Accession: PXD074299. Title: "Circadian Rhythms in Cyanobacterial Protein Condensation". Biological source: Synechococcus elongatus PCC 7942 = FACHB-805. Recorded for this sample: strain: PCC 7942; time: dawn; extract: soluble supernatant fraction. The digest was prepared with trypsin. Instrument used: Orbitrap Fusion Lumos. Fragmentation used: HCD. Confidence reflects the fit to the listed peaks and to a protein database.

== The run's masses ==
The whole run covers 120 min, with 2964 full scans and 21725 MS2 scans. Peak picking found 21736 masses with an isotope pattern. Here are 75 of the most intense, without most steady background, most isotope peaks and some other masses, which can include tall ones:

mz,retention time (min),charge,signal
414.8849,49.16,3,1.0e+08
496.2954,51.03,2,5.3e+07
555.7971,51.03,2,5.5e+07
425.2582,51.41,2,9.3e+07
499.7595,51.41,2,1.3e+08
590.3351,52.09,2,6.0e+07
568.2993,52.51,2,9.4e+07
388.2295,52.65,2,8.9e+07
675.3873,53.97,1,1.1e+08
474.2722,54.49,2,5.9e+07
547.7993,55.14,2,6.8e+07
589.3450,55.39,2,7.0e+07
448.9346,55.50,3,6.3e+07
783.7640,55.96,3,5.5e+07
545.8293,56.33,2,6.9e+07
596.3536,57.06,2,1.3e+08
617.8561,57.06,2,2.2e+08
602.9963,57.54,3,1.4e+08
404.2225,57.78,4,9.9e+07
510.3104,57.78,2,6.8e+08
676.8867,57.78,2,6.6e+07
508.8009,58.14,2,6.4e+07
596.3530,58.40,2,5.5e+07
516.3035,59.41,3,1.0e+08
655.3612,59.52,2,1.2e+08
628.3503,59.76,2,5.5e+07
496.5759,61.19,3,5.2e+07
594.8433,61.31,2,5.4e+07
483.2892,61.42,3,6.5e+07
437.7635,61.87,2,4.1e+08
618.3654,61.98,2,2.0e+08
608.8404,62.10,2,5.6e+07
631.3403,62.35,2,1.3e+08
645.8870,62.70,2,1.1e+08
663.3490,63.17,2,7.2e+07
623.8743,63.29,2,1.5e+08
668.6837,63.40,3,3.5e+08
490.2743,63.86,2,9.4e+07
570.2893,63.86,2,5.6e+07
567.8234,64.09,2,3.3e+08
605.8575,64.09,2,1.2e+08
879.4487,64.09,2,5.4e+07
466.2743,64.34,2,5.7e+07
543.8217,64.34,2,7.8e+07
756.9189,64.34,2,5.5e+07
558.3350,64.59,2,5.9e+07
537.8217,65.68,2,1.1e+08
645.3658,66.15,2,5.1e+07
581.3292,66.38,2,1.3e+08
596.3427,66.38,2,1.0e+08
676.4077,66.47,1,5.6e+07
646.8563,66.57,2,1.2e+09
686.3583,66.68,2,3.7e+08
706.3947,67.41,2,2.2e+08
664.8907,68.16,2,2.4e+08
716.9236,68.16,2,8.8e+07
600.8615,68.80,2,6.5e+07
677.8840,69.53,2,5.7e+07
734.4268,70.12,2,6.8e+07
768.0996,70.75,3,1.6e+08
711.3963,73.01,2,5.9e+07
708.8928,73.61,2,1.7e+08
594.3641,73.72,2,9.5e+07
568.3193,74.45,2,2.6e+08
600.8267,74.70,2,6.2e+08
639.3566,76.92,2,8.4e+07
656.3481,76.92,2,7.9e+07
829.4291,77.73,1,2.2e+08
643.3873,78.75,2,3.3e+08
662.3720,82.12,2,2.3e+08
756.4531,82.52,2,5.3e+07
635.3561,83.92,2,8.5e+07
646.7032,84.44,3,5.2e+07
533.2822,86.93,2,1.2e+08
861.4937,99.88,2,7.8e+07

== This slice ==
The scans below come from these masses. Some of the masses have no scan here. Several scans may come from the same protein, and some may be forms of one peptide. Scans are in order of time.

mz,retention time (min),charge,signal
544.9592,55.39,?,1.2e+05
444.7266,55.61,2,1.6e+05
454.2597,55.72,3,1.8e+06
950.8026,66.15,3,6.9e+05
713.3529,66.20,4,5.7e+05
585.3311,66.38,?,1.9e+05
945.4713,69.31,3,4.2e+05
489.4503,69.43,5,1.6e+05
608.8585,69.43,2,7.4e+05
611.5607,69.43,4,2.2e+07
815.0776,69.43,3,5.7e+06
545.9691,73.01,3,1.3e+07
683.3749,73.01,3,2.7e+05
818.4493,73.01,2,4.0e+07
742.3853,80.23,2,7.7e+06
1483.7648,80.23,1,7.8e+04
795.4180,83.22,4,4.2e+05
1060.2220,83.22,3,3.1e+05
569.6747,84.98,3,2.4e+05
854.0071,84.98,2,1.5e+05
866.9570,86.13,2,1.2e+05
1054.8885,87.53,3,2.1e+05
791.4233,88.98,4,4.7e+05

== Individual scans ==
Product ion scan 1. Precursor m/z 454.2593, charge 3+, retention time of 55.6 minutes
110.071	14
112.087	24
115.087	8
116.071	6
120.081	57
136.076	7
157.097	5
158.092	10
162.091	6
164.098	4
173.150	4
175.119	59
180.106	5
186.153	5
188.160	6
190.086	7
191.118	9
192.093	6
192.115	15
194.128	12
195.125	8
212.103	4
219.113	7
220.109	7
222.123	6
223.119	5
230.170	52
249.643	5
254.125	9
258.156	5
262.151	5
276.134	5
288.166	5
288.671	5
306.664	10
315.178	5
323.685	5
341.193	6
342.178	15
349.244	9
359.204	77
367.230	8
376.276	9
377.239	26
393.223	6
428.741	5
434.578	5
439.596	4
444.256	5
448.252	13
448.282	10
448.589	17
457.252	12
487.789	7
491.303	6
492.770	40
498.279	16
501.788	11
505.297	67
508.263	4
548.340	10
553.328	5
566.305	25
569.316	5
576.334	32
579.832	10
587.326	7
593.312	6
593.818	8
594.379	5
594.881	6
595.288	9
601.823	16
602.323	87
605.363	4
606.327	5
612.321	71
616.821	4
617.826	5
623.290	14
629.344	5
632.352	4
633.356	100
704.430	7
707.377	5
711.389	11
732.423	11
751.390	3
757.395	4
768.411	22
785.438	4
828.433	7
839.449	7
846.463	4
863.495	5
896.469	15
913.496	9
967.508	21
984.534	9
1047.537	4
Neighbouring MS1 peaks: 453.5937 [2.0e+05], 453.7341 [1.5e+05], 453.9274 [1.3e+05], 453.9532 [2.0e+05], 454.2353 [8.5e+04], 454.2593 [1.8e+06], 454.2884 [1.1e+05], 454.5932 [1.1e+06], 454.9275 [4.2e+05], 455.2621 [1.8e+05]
Marked peaks:
175.119,y1+
262.151,y2+
359.204,y3+
180.106,y3++
258.156,y4++
629.344,y5+
315.178,y5++
785.438,y7+
393.223,y7++
428.741,y8++
913.496,y9+
457.252,y9++
984.534,y10+
492.770,y10++
377.239,b1+
505.297,b3+
576.334,b4+
633.356,b5+
732.423,b6+
846.463,b7+
501.788,b8++
158.092,y1-NH3+
341.193,y3-H2O+
342.178,y3-NH3+
498.279,y4-NH3+
249.643,y4-NH3++
612.321,y5-NH3+
306.664,y5-NH3++
711.389,y6-NH3+
768.411,y7-NH3+
839.449,y8-NH3+
896.469,y9-NH3+
967.508,y10-NH3+
349.244,a1+
548.340,a4+
605.363,a5+
704.430,a6+
448.252,p-H2O+++
448.589,p-NH3+++
157.097,GV internal
112.087,R-NH3 immonium
120.081,F immonium
230.170,cleaved tag
Possible sequences:
* (tmt)-FAGAGVNRPSR, probability 99%
Source protein: Bicarbonate transport ATP-binding protein CmpC (cmpC, Q55107)

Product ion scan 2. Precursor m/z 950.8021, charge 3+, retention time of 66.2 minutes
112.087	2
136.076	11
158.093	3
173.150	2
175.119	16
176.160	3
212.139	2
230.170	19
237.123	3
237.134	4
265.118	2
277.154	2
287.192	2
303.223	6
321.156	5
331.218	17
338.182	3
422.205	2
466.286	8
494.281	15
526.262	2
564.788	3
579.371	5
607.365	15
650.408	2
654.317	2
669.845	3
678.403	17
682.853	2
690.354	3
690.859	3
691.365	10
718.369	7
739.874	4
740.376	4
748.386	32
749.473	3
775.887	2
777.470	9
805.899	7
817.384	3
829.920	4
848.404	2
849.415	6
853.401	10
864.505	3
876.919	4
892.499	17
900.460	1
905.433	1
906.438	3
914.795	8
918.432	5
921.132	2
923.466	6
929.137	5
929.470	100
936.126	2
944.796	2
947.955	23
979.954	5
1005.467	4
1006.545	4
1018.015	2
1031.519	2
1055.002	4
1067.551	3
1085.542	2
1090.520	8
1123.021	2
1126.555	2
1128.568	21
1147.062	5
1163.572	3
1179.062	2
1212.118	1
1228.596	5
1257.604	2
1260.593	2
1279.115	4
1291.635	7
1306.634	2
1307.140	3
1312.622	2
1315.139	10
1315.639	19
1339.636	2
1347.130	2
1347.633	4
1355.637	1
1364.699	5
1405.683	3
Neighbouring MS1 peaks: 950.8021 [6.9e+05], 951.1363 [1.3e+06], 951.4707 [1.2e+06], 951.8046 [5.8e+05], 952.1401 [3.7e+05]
Marked peaks:
175.119,y1+
338.182,y2+
526.262,y4+
654.317,y5+
817.384,y6+
918.432,y7+
1031.519,y8+
1128.568,y9+
564.788,y9++
691.365,y11++
748.386,y12++
805.899,y13++
849.415,y14++
979.954,y17++
1179.062,y21++
1260.593,y22++
331.218,b1+
494.281,b2+
607.365,b3+
678.403,b4+
777.470,b5+
892.499,b6+
1006.545,b8+
1355.637,b11+
158.093,y1-NH3+
321.156,y2-NH3+
422.205,y3-NH3+
1364.699,y11-NH3+
682.853,y11-NH3++
739.874,y12-NH3++
947.955,y17-CH4SO++
1147.062,y21-CH4SO++
1228.596,y22-CH4SO++
1291.635,b11-CH4SO+
1405.683,b12-CH4SO+
853.401,b14-NH3++
303.223,a1+
466.286,a2+
579.371,a3+
650.408,a4+
749.473,a5+
864.505,a6+
929.470,p-CH4SO+++
944.796,p-H2O+++
237.123,TY-CO internal
265.118,TY internal
277.154,YL internal
690.354,PITYQS internal
112.087,R-NH3 immonium
136.076,Y immonium
230.170,cleaved tag
740.376,y12-NH3++ isotope
Possible sequences:
* (tmt)-TYLAVDGGM(ox)SDNPRPITYQSTYR, probability 99%
Source protein: Diaminopimelate decarboxylase (lysA, Q31RM5)

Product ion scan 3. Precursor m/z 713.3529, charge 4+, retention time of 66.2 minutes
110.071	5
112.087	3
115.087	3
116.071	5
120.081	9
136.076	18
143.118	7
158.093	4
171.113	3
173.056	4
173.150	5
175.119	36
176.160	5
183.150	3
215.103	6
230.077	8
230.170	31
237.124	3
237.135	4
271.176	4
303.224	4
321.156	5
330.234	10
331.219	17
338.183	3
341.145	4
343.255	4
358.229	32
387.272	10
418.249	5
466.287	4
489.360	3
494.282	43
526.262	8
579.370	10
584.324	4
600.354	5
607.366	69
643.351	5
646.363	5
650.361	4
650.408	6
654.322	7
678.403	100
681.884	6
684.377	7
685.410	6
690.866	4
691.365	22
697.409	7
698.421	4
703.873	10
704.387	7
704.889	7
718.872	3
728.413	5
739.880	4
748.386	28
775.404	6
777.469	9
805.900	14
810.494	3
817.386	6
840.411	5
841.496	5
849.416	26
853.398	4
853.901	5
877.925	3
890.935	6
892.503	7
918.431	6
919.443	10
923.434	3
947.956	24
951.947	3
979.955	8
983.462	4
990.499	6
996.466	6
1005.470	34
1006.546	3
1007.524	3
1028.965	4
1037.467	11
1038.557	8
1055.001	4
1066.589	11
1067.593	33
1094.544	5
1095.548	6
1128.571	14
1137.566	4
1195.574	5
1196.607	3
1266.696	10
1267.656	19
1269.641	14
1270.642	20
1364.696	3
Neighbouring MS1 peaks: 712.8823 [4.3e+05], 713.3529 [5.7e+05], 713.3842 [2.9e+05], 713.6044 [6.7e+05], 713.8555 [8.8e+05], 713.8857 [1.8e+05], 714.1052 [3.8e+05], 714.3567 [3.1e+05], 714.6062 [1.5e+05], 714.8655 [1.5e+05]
Same neutral mass as scan 2, at another charge and at about the same time. The peaks in common include that scan's y6+, y7+, y9+, y11++, y12++, y13++, y14++ and y17++.
Marked peaks:
175.119,y1+
338.183,y2+
526.262,y4+
654.322,y5+
817.386,y6+
918.431,y7+
1128.571,y9+
691.365,y11++
748.386,y12++
805.900,y13++
849.416,y14++
979.955,y17++
1037.467,y18++
331.219,b1+
494.282,b2+
607.366,b3+
678.403,b4+
777.469,b5+
892.503,b6+
1006.546,b8+
158.093,y1-NH3+
321.156,y2-NH3+
1364.696,y11-NH3+
739.880,y12-NH3++
840.411,y14-H2O++
947.956,y17-CH4SO++
1005.470,y18-CH4SO++
1028.965,y18-NH3++
303.224,a1+
466.287,a2+
579.370,a3+
650.408,a4+
143.118,AV-CO internal
171.113,AV internal
173.056,DG internal
215.103,VD internal
230.077,DN internal
728.413,PRPITY internal
112.087,R-NH3 immonium
136.076,Y immonium
230.170,cleaved tag
Possible sequences:
* (tmt)-TYLAVDGGM(ox)SDNPRPITYQSTYR, probability 99%
Source protein: Diaminopimelate decarboxylase (lysA, Q31RM5)
Probably mixed in: (tmt)-QPELPQDIVR [z=2] - y3+ 387.272, b3+ 584.324, b4+ 697.409, y9+ 1066.589

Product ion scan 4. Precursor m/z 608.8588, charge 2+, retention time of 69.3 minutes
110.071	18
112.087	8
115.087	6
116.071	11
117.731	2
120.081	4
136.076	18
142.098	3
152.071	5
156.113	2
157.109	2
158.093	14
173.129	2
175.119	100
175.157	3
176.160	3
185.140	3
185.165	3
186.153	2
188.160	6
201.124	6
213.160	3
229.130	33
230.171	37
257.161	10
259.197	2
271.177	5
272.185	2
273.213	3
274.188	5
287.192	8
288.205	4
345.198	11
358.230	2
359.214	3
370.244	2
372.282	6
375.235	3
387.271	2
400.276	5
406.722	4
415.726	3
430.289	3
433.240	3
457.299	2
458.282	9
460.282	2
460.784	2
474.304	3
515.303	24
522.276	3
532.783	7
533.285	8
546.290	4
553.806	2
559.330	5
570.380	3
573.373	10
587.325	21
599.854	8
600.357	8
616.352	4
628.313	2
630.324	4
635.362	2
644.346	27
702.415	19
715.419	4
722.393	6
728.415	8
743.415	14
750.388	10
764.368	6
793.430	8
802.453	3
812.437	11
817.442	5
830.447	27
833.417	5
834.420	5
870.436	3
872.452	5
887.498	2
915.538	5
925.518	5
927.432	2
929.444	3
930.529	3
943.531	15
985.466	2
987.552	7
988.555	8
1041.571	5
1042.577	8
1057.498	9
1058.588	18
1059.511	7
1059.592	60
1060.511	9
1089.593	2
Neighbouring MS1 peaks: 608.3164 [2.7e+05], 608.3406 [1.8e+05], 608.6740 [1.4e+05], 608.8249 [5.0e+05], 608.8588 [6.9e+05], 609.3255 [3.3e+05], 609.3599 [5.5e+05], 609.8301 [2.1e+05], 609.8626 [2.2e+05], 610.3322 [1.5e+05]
Marked peaks:
175.119,y1+
274.188,y2+
387.271,y3+
474.304,y4+
573.373,y5+
702.415,y6+
817.442,y7+
930.529,y8+
287.192,b1+
400.276,b2+
515.303,b3+
644.346,b4+
743.415,b5+
830.447,b6+
943.531,b7+
157.109,y1-H2O+
158.093,y1-NH3+
257.161,y2-NH3+
370.244,y3-NH3+
812.437,b6-H2O+
925.518,b7-H2O+
259.197,a1+
372.282,a2+
616.352,a4+
715.419,a5+
802.453,a6+
915.538,a7+
599.854,p-H2O++
173.129,SL-CO internal
185.165,LV-CO internal
201.124,SL internal
213.160,LV internal
112.087,R-NH3 immonium
230.171,cleaved tag
600.357,p-H2O++ isotope
Possible sequences:
* (tmt)-GLDEVSLVR, probability 99%
Source protein: Bicarbonate transport ATP-binding protein CmpC (cmpC, Q55107)

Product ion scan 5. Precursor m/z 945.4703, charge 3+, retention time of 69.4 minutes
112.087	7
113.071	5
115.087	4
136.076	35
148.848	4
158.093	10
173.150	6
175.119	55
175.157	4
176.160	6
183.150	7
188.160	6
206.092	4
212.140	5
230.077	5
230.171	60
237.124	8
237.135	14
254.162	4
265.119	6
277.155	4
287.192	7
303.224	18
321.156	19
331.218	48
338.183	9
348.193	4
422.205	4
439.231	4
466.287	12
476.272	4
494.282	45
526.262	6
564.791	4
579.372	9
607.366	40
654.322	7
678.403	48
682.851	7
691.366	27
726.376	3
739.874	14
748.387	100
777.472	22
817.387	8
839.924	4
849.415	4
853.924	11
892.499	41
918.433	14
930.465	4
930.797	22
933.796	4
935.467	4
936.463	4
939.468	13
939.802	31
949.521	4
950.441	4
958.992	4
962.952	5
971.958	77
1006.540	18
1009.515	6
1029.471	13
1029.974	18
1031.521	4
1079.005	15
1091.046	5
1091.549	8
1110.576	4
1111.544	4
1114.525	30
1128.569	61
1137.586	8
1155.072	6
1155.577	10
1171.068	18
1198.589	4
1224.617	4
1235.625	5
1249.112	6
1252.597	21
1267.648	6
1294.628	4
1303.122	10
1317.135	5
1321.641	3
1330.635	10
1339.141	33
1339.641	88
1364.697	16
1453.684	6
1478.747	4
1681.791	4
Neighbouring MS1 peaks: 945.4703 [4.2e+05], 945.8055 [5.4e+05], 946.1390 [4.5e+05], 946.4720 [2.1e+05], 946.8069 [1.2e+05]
Relative to scan 3, the neutral mass is about 15.99 Da lighter. Shared peaks include that scan's y4+, y5+, y6+, y7+, y9+, y11++, y12++ and y14++. Moved by the same mass, divided by the ion's charge: that scan's y17++ to 971.958, y18++ to 1029.471.
Marked peaks:
175.119,y1+
338.183,y2+
439.231,y3+
526.262,y4+
654.322,y5+
817.387,y6+
918.433,y7+
1031.521,y8+
1128.569,y9+
564.791,y9++
691.366,y11++
748.387,y12++
849.415,y14++
971.958,y17++
1029.471,y18++
1079.005,y19++
1114.525,y20++
1171.068,y21++
1252.597,y22++
331.218,b1+
494.282,b2+
607.366,b3+
678.403,b4+
777.472,b5+
892.499,b6+
949.521,b7+
1006.540,b8+
1137.586,b9+
1224.617,b10+
1339.641,b11+
1453.684,b12+
853.924,b14++
958.992,b16++
1009.515,b17++
1091.046,b18++
1155.072,b19++
1198.589,b20++
1249.112,b21++
158.093,y1-NH3+
321.156,y2-NH3+
422.205,y3-NH3+
1111.544,y9-NH3+
1267.648,y10-NH3+
1364.697,y11-NH3+
682.851,y11-NH3++
1478.747,y12-NH3+
739.874,y12-NH3++
962.952,y17-H2O++
476.272,b2-H2O+
1321.641,b11-H2O+
303.224,a1+
466.287,a2+
579.372,a3+
939.468,p-H2O+++
939.802,p-NH3+++
230.077,DN internal
237.124,TY-CO internal
254.162,PR internal
265.119,TY internal
277.155,YL internal
348.193,YLA internal
112.087,R-NH3 immonium
136.076,Y immonium
230.171,cleaved tag
1029.974,y18++ isotope
1091.549,b18++ isotope
1155.577,b19++ isotope
Possible sequences:
* (tmt)-TYLAVDGGMSDNPRPITYQSTYR, probability 99%
Source protein: Diaminopimelate decarboxylase (lysA, Q31RM5)

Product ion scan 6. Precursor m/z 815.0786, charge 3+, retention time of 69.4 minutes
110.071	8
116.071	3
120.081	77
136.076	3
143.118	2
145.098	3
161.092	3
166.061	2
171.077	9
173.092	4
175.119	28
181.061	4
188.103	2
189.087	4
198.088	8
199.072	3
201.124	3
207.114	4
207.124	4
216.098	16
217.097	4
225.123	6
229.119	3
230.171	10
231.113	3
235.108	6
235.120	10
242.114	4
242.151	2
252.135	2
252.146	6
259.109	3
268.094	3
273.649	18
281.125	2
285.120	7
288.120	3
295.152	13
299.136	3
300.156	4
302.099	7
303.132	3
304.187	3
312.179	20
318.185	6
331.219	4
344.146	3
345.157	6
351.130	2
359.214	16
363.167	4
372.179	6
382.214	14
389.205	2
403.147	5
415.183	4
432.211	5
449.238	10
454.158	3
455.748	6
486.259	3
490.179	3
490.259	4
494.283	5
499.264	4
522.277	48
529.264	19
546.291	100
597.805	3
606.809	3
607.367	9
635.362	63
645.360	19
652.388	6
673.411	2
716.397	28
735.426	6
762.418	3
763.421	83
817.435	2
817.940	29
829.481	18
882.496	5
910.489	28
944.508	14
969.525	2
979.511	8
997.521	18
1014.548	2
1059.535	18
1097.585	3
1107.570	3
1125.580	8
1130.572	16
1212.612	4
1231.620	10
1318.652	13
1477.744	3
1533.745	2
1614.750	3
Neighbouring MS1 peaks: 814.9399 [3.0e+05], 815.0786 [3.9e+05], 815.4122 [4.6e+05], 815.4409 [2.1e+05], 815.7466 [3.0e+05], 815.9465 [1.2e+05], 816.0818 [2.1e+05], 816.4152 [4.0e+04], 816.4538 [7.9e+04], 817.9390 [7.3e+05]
Marked peaks:
175.119,y1+
312.179,y2+
449.238,y3+
225.123,y3++
546.291,y4+
273.649,y4++
645.360,y5+
716.397,y6+
829.481,y7+
944.508,y8+
1059.535,y9+
1130.572,y10+
1231.620,y11+
1318.652,y12+
1533.745,y14+
359.214,b1+
522.277,b2+
635.362,b3+
763.421,b4+
910.489,b5+
997.521,b6+
1125.580,b7+
1212.612,b8+
1614.750,b12+
295.152,y2-NH3+
432.211,y3-NH3+
529.264,y4-NH3+
979.511,b6-H2O+
1107.570,b7-H2O+
331.219,a1+
494.283,a2+
607.367,a3+
735.426,a4+
882.496,a5+
969.525,a6+
1097.585,a7+
145.098,TA-CO internal
161.092,ST-CO internal
171.077,ST-H2O internal
173.092,TA internal
188.103,SQ-CO internal
189.087,ST internal
198.088,SQ-H2O internal
201.124,DL-CO internal
207.114,FS-CO internal
207.124,PH-CO internal
216.098,SQ internal
217.097,FS-H2O internal
229.119,DL internal
235.108,FS internal
235.120,PH internal
242.151,IQ internal
285.120,SQS-H2O internal
288.120,TAD internal
300.156,DLA internal
302.099,ADD internal
303.132,SQS internal
344.146,DDL internal
345.157,QFS-H2O internal
363.167,QFS internal
372.179,PHH internal
403.147,TADD internal
415.183,ADDL internal
110.071,H immonium
120.081,F immonium
136.076,Y immonium
230.171,cleaved tag
Possible sequences:
* (tmt)-EYIQFSQSTADDLAVPHHR, probability 99%
Source protein: Bicarbonate transport ATP-binding protein CmpC (cmpC, Q55107)

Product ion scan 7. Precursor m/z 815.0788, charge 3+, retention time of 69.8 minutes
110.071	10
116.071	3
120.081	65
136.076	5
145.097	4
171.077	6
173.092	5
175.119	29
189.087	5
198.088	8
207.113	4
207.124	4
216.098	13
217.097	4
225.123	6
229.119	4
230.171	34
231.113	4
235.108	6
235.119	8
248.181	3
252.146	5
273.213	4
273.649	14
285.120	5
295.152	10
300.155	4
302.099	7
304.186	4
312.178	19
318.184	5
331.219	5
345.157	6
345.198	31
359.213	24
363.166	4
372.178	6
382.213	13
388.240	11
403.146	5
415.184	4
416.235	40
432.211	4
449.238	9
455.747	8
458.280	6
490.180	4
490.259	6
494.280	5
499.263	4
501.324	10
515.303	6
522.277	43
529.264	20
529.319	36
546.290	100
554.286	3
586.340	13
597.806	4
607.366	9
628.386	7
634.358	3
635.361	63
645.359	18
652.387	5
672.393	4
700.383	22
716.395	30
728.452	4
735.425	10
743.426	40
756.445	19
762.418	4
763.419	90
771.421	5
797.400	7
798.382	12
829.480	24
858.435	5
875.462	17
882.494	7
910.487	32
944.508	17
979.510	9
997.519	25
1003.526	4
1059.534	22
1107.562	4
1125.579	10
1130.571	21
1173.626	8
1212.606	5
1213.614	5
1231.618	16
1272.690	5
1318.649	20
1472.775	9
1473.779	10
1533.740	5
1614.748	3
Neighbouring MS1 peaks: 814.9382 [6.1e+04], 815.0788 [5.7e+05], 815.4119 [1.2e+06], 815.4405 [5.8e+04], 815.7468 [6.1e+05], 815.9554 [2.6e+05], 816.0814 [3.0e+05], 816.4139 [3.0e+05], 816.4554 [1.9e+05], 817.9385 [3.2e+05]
Same precursor as scan 6 and at about the same time. Shared peaks include that scan's y6+, y7+, y8+, y9+, y10+, y11+, y12+ and y14+.
Marked peaks:
175.119,y1+
312.178,y2+
449.238,y3+
225.123,y3++
546.290,y4+
273.649,y4++
645.359,y5+
716.395,y6+
829.480,y7+
944.508,y8+
1059.534,y9+
1130.571,y10+
1231.618,y11+
1318.649,y12+
1533.740,y14+
359.213,b1+
522.277,b2+
635.361,b3+
763.419,b4+
910.487,b5+
997.519,b6+
1125.579,b7+
1212.606,b8+
1614.748,b12+
295.152,y2-NH3+
432.211,y3-NH3+
529.264,y4-NH3+
1213.614,y11-H2O+
979.510,b6-H2O+
1107.562,b7-H2O+
331.219,a1+
494.280,a2+
607.366,a3+
735.425,a4+
882.494,a5+
145.097,TA-CO internal
171.077,ST-H2O internal
173.092,TA internal
189.087,ST internal
198.088,SQ-H2O internal
207.113,FS-CO internal
207.124,PH-CO internal
216.098,SQ internal
217.097,FS-H2O internal
229.119,DL internal
235.108,FS internal
235.119,PH internal
300.155,DLA internal
302.099,ADD internal
345.157,QFS-H2O internal
363.166,QFS internal
372.178,PHH internal
403.146,TADD internal
415.184,ADDL internal
110.071,H immonium
120.081,F immonium
136.076,Y immonium
230.171,cleaved tag
Possible sequences:
* (tmt)-EYIQFSQSTADDLAVPHHR, probability 99%
Source protein: Bicarbonate transport ATP-binding protein CmpC (cmpC, Q55107)

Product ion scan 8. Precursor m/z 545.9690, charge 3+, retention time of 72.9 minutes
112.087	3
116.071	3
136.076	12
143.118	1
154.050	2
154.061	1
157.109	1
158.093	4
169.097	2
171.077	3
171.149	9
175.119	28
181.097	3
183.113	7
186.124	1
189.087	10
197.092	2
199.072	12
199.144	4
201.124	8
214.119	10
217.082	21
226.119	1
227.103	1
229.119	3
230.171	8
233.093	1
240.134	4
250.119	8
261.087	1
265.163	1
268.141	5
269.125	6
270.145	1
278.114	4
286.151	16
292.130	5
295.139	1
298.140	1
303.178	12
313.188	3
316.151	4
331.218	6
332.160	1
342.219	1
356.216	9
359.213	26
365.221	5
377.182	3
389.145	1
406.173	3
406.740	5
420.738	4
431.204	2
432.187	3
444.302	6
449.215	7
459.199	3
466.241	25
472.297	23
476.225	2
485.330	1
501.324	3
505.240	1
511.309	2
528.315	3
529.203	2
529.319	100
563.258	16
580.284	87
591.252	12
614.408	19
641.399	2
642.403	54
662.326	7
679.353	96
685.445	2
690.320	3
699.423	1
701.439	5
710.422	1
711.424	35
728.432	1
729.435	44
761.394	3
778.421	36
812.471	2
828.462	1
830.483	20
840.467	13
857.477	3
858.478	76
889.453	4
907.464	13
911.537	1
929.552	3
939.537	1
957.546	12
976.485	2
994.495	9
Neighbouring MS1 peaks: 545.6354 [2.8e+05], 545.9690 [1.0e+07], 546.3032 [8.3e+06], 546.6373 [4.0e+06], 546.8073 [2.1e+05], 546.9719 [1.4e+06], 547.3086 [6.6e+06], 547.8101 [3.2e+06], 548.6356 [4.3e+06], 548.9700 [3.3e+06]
Marked peaks:
175.119,y1+
303.178,y2+
466.241,y3+
580.284,y4+
679.353,y5+
778.421,y6+
907.464,y7+
994.495,y8+
359.213,b1+
472.297,b2+
529.319,b3+
642.403,b4+
729.435,b5+
858.478,b6+
957.546,b7+
157.109,y1-H2O+
158.093,y1-NH3+
286.151,y2-NH3+
449.215,y3-NH3+
563.258,y4-NH3+
662.326,y5-NH3+
761.394,y6-NH3+
889.453,y7-H2O+
976.485,y8-H2O+
511.309,b3-H2O+
711.424,b5-H2O+
840.467,b6-H2O+
939.537,b7-H2O+
331.218,a1+
444.302,a2+
501.324,a3+
614.408,a4+
701.439,a5+
830.483,a6+
929.552,a7+
171.149,VV-CO internal
183.113,LS-H2O internal
186.124,VN-CO internal
189.087,SE-CO internal
199.072,SE-H2O internal
199.144,VV internal
201.124,LS internal
214.119,VN internal
217.082,SE internal
229.119,EV internal
250.119,NY-CO internal
278.114,NY internal
292.130,YQ internal
298.140,SEV-H2O internal
313.188,VVN internal
316.151,SEV internal
377.182,VNY internal
406.173,NYQ internal
505.240,VNYQ internal
112.087,R-NH3 immonium
136.076,Y immonium
230.171,cleaved tag
Possible sequences:
* (tmt)-ELGLSEVVNYQR, probability 99%
Source protein: Bicarbonate transport ATP-binding protein CmpC (cmpC, Q55107)

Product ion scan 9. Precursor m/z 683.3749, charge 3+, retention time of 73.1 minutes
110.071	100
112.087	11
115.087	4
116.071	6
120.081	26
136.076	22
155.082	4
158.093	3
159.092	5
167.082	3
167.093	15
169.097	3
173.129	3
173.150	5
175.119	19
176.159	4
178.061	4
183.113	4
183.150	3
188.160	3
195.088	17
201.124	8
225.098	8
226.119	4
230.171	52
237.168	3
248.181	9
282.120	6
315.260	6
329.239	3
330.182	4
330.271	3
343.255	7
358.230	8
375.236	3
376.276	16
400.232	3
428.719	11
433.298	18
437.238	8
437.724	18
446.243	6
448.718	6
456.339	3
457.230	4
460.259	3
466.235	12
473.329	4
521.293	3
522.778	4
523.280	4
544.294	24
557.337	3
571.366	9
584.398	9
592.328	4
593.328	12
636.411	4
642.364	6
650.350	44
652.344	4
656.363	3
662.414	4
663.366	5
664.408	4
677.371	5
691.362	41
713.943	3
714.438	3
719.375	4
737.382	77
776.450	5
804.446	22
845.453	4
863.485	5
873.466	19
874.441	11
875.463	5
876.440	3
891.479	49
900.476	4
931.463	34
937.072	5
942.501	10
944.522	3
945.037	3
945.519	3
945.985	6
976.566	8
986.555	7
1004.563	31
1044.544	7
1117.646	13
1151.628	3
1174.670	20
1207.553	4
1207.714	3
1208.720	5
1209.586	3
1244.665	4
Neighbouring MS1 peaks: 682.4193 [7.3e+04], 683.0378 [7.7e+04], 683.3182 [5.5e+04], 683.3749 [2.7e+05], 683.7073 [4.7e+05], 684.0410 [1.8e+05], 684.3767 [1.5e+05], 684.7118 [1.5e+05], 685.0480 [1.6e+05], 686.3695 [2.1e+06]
Marked peaks:
376.276,y1+
433.298,y2+
593.328,y3+
650.350,y4+
737.382,y5+
874.441,y6+
437.724,y6++
931.463,y7+
466.235,y7++
1044.544,y8+
522.778,y8++
1244.665,y10+
358.230,b1+
544.294,b3+
691.362,b4+
804.446,b5+
891.479,b6+
1004.563,b7+
1117.646,b8+
1174.670,b9+
656.363,b10++
719.375,y5-H2O+
428.719,y6-H2O++
457.230,y7-H2O++
873.466,b6-H2O+
986.555,b7-H2O+
663.366,a4+
776.450,a5+
863.485,a6+
976.566,a7+
677.371,p-H2O+++
167.093,GH-CO internal
173.129,IS-CO internal
183.113,IS-H2O internal
195.088,GH internal
201.124,IS internal
225.098,HS internal
282.120,GHS internal
110.071,H immonium
120.081,F immonium
230.171,cleaved tag
523.280,y8++ isotope
Possible sequences:
* (tmt)-QGEFISLIGHSGC(cam)GK(tmt), probability 99%
Source protein: Bicarbonate transport ATP-binding protein CmpC (cmpC, Q55107)

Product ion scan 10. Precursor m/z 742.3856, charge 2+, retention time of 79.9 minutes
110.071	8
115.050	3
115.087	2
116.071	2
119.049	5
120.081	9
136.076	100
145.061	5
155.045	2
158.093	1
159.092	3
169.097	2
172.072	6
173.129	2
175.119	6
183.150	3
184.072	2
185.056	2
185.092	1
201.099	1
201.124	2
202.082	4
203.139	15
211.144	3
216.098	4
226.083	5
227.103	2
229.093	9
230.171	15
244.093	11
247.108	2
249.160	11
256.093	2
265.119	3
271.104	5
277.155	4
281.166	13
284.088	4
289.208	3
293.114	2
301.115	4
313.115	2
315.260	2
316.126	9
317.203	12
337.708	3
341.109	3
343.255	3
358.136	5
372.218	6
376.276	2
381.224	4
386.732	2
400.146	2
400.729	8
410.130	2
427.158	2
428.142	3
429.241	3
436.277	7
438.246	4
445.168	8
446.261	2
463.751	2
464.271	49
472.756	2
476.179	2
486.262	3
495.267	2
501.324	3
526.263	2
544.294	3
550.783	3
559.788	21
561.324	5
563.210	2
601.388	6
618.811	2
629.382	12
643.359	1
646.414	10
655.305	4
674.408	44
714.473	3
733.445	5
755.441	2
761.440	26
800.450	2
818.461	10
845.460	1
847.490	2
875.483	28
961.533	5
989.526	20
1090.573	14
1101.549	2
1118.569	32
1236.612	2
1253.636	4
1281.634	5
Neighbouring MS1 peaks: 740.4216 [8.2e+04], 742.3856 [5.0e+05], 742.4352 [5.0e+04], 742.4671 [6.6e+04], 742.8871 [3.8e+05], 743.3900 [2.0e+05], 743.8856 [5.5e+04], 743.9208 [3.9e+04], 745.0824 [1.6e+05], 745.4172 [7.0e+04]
Marked peaks:
203.139,y2+
317.203,b1+
464.271,b2+
561.324,b3+
674.408,b4+
761.440,b5+
818.461,b6+
875.483,b7+
989.526,b8+
1118.569,b9+
1281.634,b10+
446.261,b2-H2O+
800.450,b6-H2O+
1101.549,b9-NH3+
289.208,a1+
436.277,a2+
646.414,a4+
733.445,a5+
847.490,a7+
961.533,a8+
1090.573,a9+
1253.636,a10+
115.050,GG internal
145.061,SG internal
172.072,GN internal
173.129,LS-CO internal
183.150,PL-CO internal
184.072,SGG-H2O internal
201.124,LS internal
202.082,SGG internal
211.144,PL internal
216.098,NE-CO internal
226.083,NE-H2O internal
229.093,GGN internal
244.093,NE internal
249.160,YL-CO internal
265.119,EY-CO internal
277.155,YL internal
293.114,EY internal
301.115,GNE internal
316.126,SGGN internal
358.136,GGNE internal
526.263,PLSGGN internal
120.081,F immonium
136.076,Y immonium
230.171,cleaved tag
Possible sequences:
* (tmt)-SFPLSGGNEYLA, probability 99%
Source protein: Bicarbonate transport ATP-binding protein CmpC (cmpC, Q55107)

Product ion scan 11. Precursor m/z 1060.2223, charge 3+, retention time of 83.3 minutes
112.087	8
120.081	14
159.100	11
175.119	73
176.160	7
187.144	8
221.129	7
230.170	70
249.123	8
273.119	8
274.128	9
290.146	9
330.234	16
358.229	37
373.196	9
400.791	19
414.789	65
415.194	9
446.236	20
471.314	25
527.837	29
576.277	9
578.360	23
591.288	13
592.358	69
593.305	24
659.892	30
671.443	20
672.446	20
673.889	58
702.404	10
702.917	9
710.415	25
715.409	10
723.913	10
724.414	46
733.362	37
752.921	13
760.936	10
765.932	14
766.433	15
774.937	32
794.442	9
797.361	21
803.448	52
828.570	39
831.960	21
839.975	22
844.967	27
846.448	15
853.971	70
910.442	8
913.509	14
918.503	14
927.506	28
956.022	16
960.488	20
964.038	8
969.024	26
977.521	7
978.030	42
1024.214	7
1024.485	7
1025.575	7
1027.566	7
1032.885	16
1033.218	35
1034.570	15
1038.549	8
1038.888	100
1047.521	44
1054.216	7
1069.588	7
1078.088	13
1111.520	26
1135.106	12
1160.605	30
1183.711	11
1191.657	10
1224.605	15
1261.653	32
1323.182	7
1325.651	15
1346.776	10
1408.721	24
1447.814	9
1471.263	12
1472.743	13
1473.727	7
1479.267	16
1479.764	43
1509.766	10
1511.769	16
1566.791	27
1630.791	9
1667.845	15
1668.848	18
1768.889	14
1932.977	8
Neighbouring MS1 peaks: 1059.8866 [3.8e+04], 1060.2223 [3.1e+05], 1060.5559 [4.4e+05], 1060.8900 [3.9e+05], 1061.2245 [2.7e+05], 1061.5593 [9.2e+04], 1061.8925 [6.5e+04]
Marked peaks:
175.119,y1+
290.146,y2+
446.236,y4+
593.305,y5+
797.361,y7+
910.442,y8+
1024.485,y9+
1111.520,y10+
1224.605,y11+
1325.651,y12+
1630.791,y15+
358.229,b1+
471.314,b2+
828.570,b3+
414.789,b3++
527.837,b5++
1183.711,b6+
592.358,b6++
1346.776,b7+
673.889,b7++
1447.814,b8+
724.414,b8++
774.937,b9++
803.448,b10++
853.971,b11++
927.506,b12++
978.030,b13++
1034.570,b14++
1078.088,b15++
1135.106,b16++
1191.657,b17++
273.119,y2-NH3+
576.277,y5-NH3+
733.362,y7-CH4SO+
846.448,y8-CH4SO+
960.488,y9-CH4SO+
1047.521,y10-CH4SO+
1160.605,y11-CH4SO+
1261.653,y12-CH4SO+
1408.721,y13-CH4SO+
1509.766,y14-CH4SO+
1566.791,y15-CH4SO+
1667.845,y16-CH4SO+
1768.889,y17-CH4SO+
715.409,b8-H2O++
765.932,b9-H2O++
794.442,b10-H2O++
844.967,b11-H2O++
918.503,b12-H2O++
969.024,b13-H2O++
1025.575,b14-H2O++
330.234,a1+
1038.888,p-CH4SO+++
1054.216,p-H2O+++
221.129,TF-CO internal
249.123,TF internal
112.087,R-NH3 immonium
120.081,F immonium
230.170,cleaved tag
766.433,b9-H2O++ isotope
1668.848,y16-CH4SO+ isotope
Possible sequences:
* (tmt)-QLK(tmt)PEEYTTGTFTLSNLGM(ox)FGVDR, probability 99%
Source protein: Dihydrolipoamide acetyltransferase component of pyruvate dehydrogenase complex (Synpcc7942_1068, Q31PC1)

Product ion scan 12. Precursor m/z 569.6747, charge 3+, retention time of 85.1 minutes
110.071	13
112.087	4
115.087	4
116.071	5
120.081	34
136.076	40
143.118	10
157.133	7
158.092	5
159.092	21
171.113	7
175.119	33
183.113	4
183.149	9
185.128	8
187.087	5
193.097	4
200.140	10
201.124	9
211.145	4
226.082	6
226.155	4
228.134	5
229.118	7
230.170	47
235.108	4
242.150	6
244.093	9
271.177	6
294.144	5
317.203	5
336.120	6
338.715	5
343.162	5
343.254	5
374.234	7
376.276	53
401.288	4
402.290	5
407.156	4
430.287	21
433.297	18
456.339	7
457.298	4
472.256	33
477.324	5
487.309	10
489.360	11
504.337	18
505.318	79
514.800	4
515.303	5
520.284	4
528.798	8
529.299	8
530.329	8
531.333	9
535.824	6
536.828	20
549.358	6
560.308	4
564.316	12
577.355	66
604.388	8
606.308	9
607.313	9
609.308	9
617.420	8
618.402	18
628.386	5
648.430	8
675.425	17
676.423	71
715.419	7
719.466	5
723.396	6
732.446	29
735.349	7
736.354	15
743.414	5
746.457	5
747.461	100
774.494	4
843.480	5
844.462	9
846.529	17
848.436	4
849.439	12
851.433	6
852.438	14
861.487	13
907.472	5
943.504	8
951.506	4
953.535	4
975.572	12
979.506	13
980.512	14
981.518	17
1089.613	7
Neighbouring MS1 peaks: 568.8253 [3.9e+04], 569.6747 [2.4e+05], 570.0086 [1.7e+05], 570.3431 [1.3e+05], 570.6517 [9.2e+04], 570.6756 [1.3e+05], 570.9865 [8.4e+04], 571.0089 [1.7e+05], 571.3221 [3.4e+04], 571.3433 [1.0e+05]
Marked peaks:
376.276,y1+
505.318,y2+
618.402,y3+
732.446,y4+
861.487,y5+
317.203,b1+
430.287,b2+
577.355,b3+
676.423,b4+
747.461,b5+
846.529,b6+
975.572,b7+
1089.613,b8+
487.309,y2-H2O+
715.419,y4-NH3+
843.480,y5-H2O+
844.462,y5-NH3+
402.290,a2+
549.358,a3+
648.430,a4+
719.466,a5+
143.118,VA-CO internal
171.113,VA internal
200.140,NI-CO internal
201.124,VE-CO internal
226.082,EN-H2O internal
228.134,NI internal
229.118,VE internal
244.093,EN internal
343.162,VEN internal
120.081,F immonium
230.170,cleaved tag
Possible sequences:
* (tmt)-SLFVAVENIEK(tmt), probability 99%
Source protein: Bicarbonate transport ATP-binding protein CmpC (cmpC, Q55107)
Probably mixed in: (tmt)-NFDELLR [z=2] - y1+ 175.119, y3+ 401.288, y4+ 530.329, b3+ 606.308, b4+ 735.349, b5+ 848.436

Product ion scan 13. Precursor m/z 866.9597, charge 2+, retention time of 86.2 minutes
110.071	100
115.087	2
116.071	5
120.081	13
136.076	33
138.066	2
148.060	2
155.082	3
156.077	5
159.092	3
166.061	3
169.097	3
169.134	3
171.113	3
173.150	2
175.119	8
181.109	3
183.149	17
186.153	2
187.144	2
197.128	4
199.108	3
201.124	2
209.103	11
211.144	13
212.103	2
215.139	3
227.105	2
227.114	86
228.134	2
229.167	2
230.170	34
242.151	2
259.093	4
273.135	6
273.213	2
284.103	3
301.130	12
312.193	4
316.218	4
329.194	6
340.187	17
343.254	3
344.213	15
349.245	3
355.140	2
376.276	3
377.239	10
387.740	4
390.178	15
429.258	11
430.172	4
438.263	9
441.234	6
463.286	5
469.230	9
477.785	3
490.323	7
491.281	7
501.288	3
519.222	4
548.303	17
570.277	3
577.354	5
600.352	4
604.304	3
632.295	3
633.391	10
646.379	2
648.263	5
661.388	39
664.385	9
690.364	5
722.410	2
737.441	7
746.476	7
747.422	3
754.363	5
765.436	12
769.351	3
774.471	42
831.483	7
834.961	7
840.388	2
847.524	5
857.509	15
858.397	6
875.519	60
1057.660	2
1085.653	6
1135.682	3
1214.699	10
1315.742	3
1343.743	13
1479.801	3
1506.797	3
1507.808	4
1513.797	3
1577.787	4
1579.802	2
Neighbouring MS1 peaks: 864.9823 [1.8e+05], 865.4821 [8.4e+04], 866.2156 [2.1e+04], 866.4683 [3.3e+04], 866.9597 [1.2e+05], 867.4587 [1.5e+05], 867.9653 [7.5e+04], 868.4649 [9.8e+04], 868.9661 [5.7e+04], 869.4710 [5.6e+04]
Marked peaks:
227.114,y2+
390.178,y3+
519.222,y4+
648.263,y5+
858.397,y7+
344.213,b1+
491.281,b2+
548.303,b3+
661.388,b4+
774.471,b5+
875.519,b6+
1085.653,b8+
1214.699,b9+
1343.743,b10+
1506.797,b11+
209.103,y2-H2O+
840.388,y7-H2O+
857.509,b6-H2O+
316.218,a1+
463.286,a2+
633.391,a4+
746.476,a5+
847.524,a6+
1057.660,a8+
1315.742,a10+
171.113,GL internal
183.149,PI-CO internal
187.144,LT-CO internal
197.128,LT-H2O internal
199.108,TP internal
211.144,PI internal
215.139,LT internal
259.093,EE internal
273.135,YH-CO internal
301.130,YH internal
312.193,LTP internal
340.187,PIE internal
430.172,EYH internal
441.234,TPIE internal
469.230,PIEE internal
632.295,PIEEY internal
769.351,PIEEYH internal
110.071,H immonium
120.081,F immonium
136.076,Y immonium
230.170,cleaved tag
1507.808,b11+ isotope
Possible sequences:
* (tmt)-NFGLLTPIEEYHA, probability 99%
Source protein: Rubrerythrin (Synpcc7942_1649, Q31MP0)

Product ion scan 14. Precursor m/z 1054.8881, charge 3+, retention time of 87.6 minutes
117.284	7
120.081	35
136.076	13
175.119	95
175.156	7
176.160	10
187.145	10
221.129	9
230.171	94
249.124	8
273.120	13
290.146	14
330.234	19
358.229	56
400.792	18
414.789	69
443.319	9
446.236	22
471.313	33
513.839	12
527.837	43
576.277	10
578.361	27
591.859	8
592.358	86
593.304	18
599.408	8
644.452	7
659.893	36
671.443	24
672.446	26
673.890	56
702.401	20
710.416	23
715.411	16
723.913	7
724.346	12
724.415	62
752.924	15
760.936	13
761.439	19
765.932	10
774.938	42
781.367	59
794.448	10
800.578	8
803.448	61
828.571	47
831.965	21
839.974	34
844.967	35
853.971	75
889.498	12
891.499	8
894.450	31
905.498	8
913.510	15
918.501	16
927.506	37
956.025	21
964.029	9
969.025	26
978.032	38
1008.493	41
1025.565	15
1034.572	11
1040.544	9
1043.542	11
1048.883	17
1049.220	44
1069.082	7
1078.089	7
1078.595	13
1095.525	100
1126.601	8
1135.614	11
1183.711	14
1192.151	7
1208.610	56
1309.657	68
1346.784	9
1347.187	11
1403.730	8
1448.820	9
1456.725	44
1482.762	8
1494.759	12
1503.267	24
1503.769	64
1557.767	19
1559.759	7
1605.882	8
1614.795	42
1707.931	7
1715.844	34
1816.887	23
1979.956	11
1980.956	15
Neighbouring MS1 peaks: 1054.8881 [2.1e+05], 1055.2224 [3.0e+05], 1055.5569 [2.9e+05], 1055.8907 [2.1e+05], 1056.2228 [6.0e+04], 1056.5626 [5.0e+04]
Compared with scan 11, the neutral mass is about 16.00 Da lighter. Shared peaks include scan 11's b12++, b13++, b14++, b15++, y1+, y2+, y4+ and y5+. Moved by the same mass: scan 11's y7+ to 781.367, y8+ to 894.450, y9+ to 1008.493, y10+ to 1095.525, y11+ to 1208.610.
Marked peaks:
175.119,y1+
290.146,y2+
446.236,y4+
593.304,y5+
724.346,y6+
781.367,y7+
894.450,y8+
1008.493,y9+
1095.525,y10+
1208.610,y11+
1309.657,y12+
1456.725,y13+
1557.767,y14+
1614.795,y15+
1715.844,y16+
1816.887,y17+
1979.956,y18+
358.229,b1+
471.313,b2+
828.571,b3+
414.789,b3++
527.837,b5++
1183.711,b6+
592.358,b6++
1346.784,b7+
673.890,b7++
724.415,b8++
774.938,b9++
1605.882,b10+
803.448,b10++
853.971,b11++
927.506,b12++
978.032,b13++
1034.572,b14++
1078.089,b15++
273.120,y2-NH3+
576.277,y5-NH3+
715.411,b8-H2O++
765.932,b9-H2O++
794.448,b10-H2O++
844.967,b11-H2O++
918.501,b12-H2O++
969.025,b13-H2O++
1025.565,b14-H2O++
1069.082,b15-H2O++
1126.601,b16-NH3++
330.234,a1+
443.319,a2+
800.578,a3+
1048.883,p-H2O+++
1049.220,p-NH3+++
221.129,TF-CO internal
249.124,TF internal
120.081,F immonium
136.076,Y immonium
230.171,cleaved tag
1078.595,b15++ isotope
1980.956,y18+ isotope
Possible sequences:
* (tmt)-QLK(tmt)PEEYTTGTFTLSNLGMFGVDR, probability 99%
Source protein: Dihydrolipoamide acetyltransferase component of pyruvate dehydrogenase complex (Synpcc7942_1068, Q31PC1)

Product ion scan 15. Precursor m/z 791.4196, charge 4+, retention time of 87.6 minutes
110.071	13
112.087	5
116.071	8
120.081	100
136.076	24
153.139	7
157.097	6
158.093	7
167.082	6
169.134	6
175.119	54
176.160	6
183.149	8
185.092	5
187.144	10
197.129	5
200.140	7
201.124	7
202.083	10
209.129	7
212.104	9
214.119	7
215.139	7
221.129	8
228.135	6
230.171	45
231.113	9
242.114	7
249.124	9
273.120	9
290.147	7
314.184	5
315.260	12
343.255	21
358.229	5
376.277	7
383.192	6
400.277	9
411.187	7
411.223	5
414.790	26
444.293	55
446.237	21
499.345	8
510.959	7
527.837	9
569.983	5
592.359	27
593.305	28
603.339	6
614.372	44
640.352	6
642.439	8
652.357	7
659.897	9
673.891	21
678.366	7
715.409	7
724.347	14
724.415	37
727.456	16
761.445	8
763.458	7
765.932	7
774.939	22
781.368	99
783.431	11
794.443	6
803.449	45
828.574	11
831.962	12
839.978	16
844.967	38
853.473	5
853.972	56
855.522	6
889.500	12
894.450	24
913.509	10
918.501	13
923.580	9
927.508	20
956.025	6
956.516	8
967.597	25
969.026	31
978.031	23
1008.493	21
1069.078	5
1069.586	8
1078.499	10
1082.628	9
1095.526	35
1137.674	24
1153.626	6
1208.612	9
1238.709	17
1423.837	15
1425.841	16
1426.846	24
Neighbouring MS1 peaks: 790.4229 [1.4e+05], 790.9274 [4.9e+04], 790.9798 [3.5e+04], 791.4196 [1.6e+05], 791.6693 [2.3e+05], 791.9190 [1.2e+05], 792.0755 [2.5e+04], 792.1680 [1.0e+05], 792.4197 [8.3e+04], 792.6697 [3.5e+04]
Same neutral mass as scan 14, at another charge and at about the same time. The peaks in common include that scan's y4+, y5+, y6+, y7+, y8+, y9+, y10+ and y11+.
Marked peaks:
175.119,y1+
290.147,y2+
446.237,y4+
593.305,y5+
724.347,y6+
781.368,y7+
894.450,y8+
1008.493,y9+
1095.526,y10+
1208.612,y11+
358.229,b1+
828.574,b3+
414.790,b3++
527.837,b5++
592.359,b6++
673.891,b7++
724.415,b8++
774.939,b9++
803.449,b10++
853.972,b11++
927.508,b12++
978.031,b13++
158.093,y1-NH3+
273.120,y2-NH3+
1078.499,y10-NH3+
715.409,b8-H2O++
765.932,b9-H2O++
794.443,b10-H2O++
844.967,b11-H2O++
918.501,b12-H2O++
969.026,b13-H2O++
1069.078,b15-H2O++
1069.586,b15-NH3++
157.097,GV internal
187.144,TL-CO internal
197.129,TL-H2O internal
200.140,NL-CO internal
201.124,LS internal
202.083,SN internal
215.139,TL internal
221.129,TF-CO internal
228.135,NL internal
231.113,TF-H2O internal
249.124,TF internal
112.087,R-NH3 immonium
120.081,F immonium
136.076,Y immonium
230.171,cleaved tag
Possible sequences:
* (tmt)-QLK(tmt)PEEYTTGTFTLSNLGMFGVDR, probability 99%
Source protein: Dihydrolipoamide acetyltransferase component of pyruvate dehydrogenase complex (Synpcc7942_1068, Q31PC1)

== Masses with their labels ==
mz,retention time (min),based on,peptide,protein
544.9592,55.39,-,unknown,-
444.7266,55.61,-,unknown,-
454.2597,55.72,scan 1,(tmt)-FAGAGVNRPSR,cmpC
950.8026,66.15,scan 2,(tmt)-TYLAVDGGM(ox)SDNPRPITYQSTYR,lysA
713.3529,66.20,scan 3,(tmt)-TYLAVDGGM(ox)SDNPRPITYQSTYR,lysA
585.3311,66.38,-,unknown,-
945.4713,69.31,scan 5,(tmt)-TYLAVDGGMSDNPRPITYQSTYR,lysA
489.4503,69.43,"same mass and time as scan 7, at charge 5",(tmt)-EYIQFSQSTADDLAVPHHR,cmpC
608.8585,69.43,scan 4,(tmt)-GLDEVSLVR,cmpC
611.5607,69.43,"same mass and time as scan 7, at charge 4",(tmt)-EYIQFSQSTADDLAVPHHR,cmpC
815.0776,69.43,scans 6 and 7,(tmt)-EYIQFSQSTADDLAVPHHR,cmpC
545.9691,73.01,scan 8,(tmt)-ELGLSEVVNYQR,cmpC
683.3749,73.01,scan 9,(tmt)-QGEFISLIGHSGC(cam)GK(tmt),cmpC
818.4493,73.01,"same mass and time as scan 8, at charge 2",(tmt)-ELGLSEVVNYQR,cmpC
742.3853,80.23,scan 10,(tmt)-SFPLSGGNEYLA,cmpC
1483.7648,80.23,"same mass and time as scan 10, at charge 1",(tmt)-SFPLSGGNEYLA,cmpC
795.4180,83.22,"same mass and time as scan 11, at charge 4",(tmt)-QLK(tmt)PEEYTTGTFTLSNLGM(ox)FGVDR,Dihydrolipoamide acetyltransferase component of pyruvate dehydrogenase complex (Q31PC1)
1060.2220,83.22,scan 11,(tmt)-QLK(tmt)PEEYTTGTFTLSNLGM(ox)FGVDR,Dihydrolipoamide acetyltransferase component of pyruvate dehydrogenase complex (Q31PC1)
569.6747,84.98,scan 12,(tmt)-SLFVAVENIEK(tmt),cmpC
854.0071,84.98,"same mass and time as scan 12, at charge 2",(tmt)-SLFVAVENIEK(tmt),cmpC
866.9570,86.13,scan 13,(tmt)-NFGLLTPIEEYHA,Rubrerythrin (Q31MP0)
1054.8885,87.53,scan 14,(tmt)-QLK(tmt)PEEYTTGTFTLSNLGMFGVDR,Dihydrolipoamide acetyltransferase component of pyruvate dehydrogenase complex (Q31PC1)
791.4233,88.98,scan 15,(tmt)-QLK(tmt)PEEYTTGTFTLSNLGMFGVDR,Dihydrolipoamide acetyltransferase component of pyruvate dehydrogenase complex (Q31PC1)

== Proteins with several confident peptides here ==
- Scans 1, 4, 6, 7, 8, 9, 10 and 12: 7 peptides of Bicarbonate transport ATP-binding protein CmpC (cmpC, Q55107). These scans cover residues 2-24, 34-48, 307-315, 536-565 and 606-617 of its 663 residues.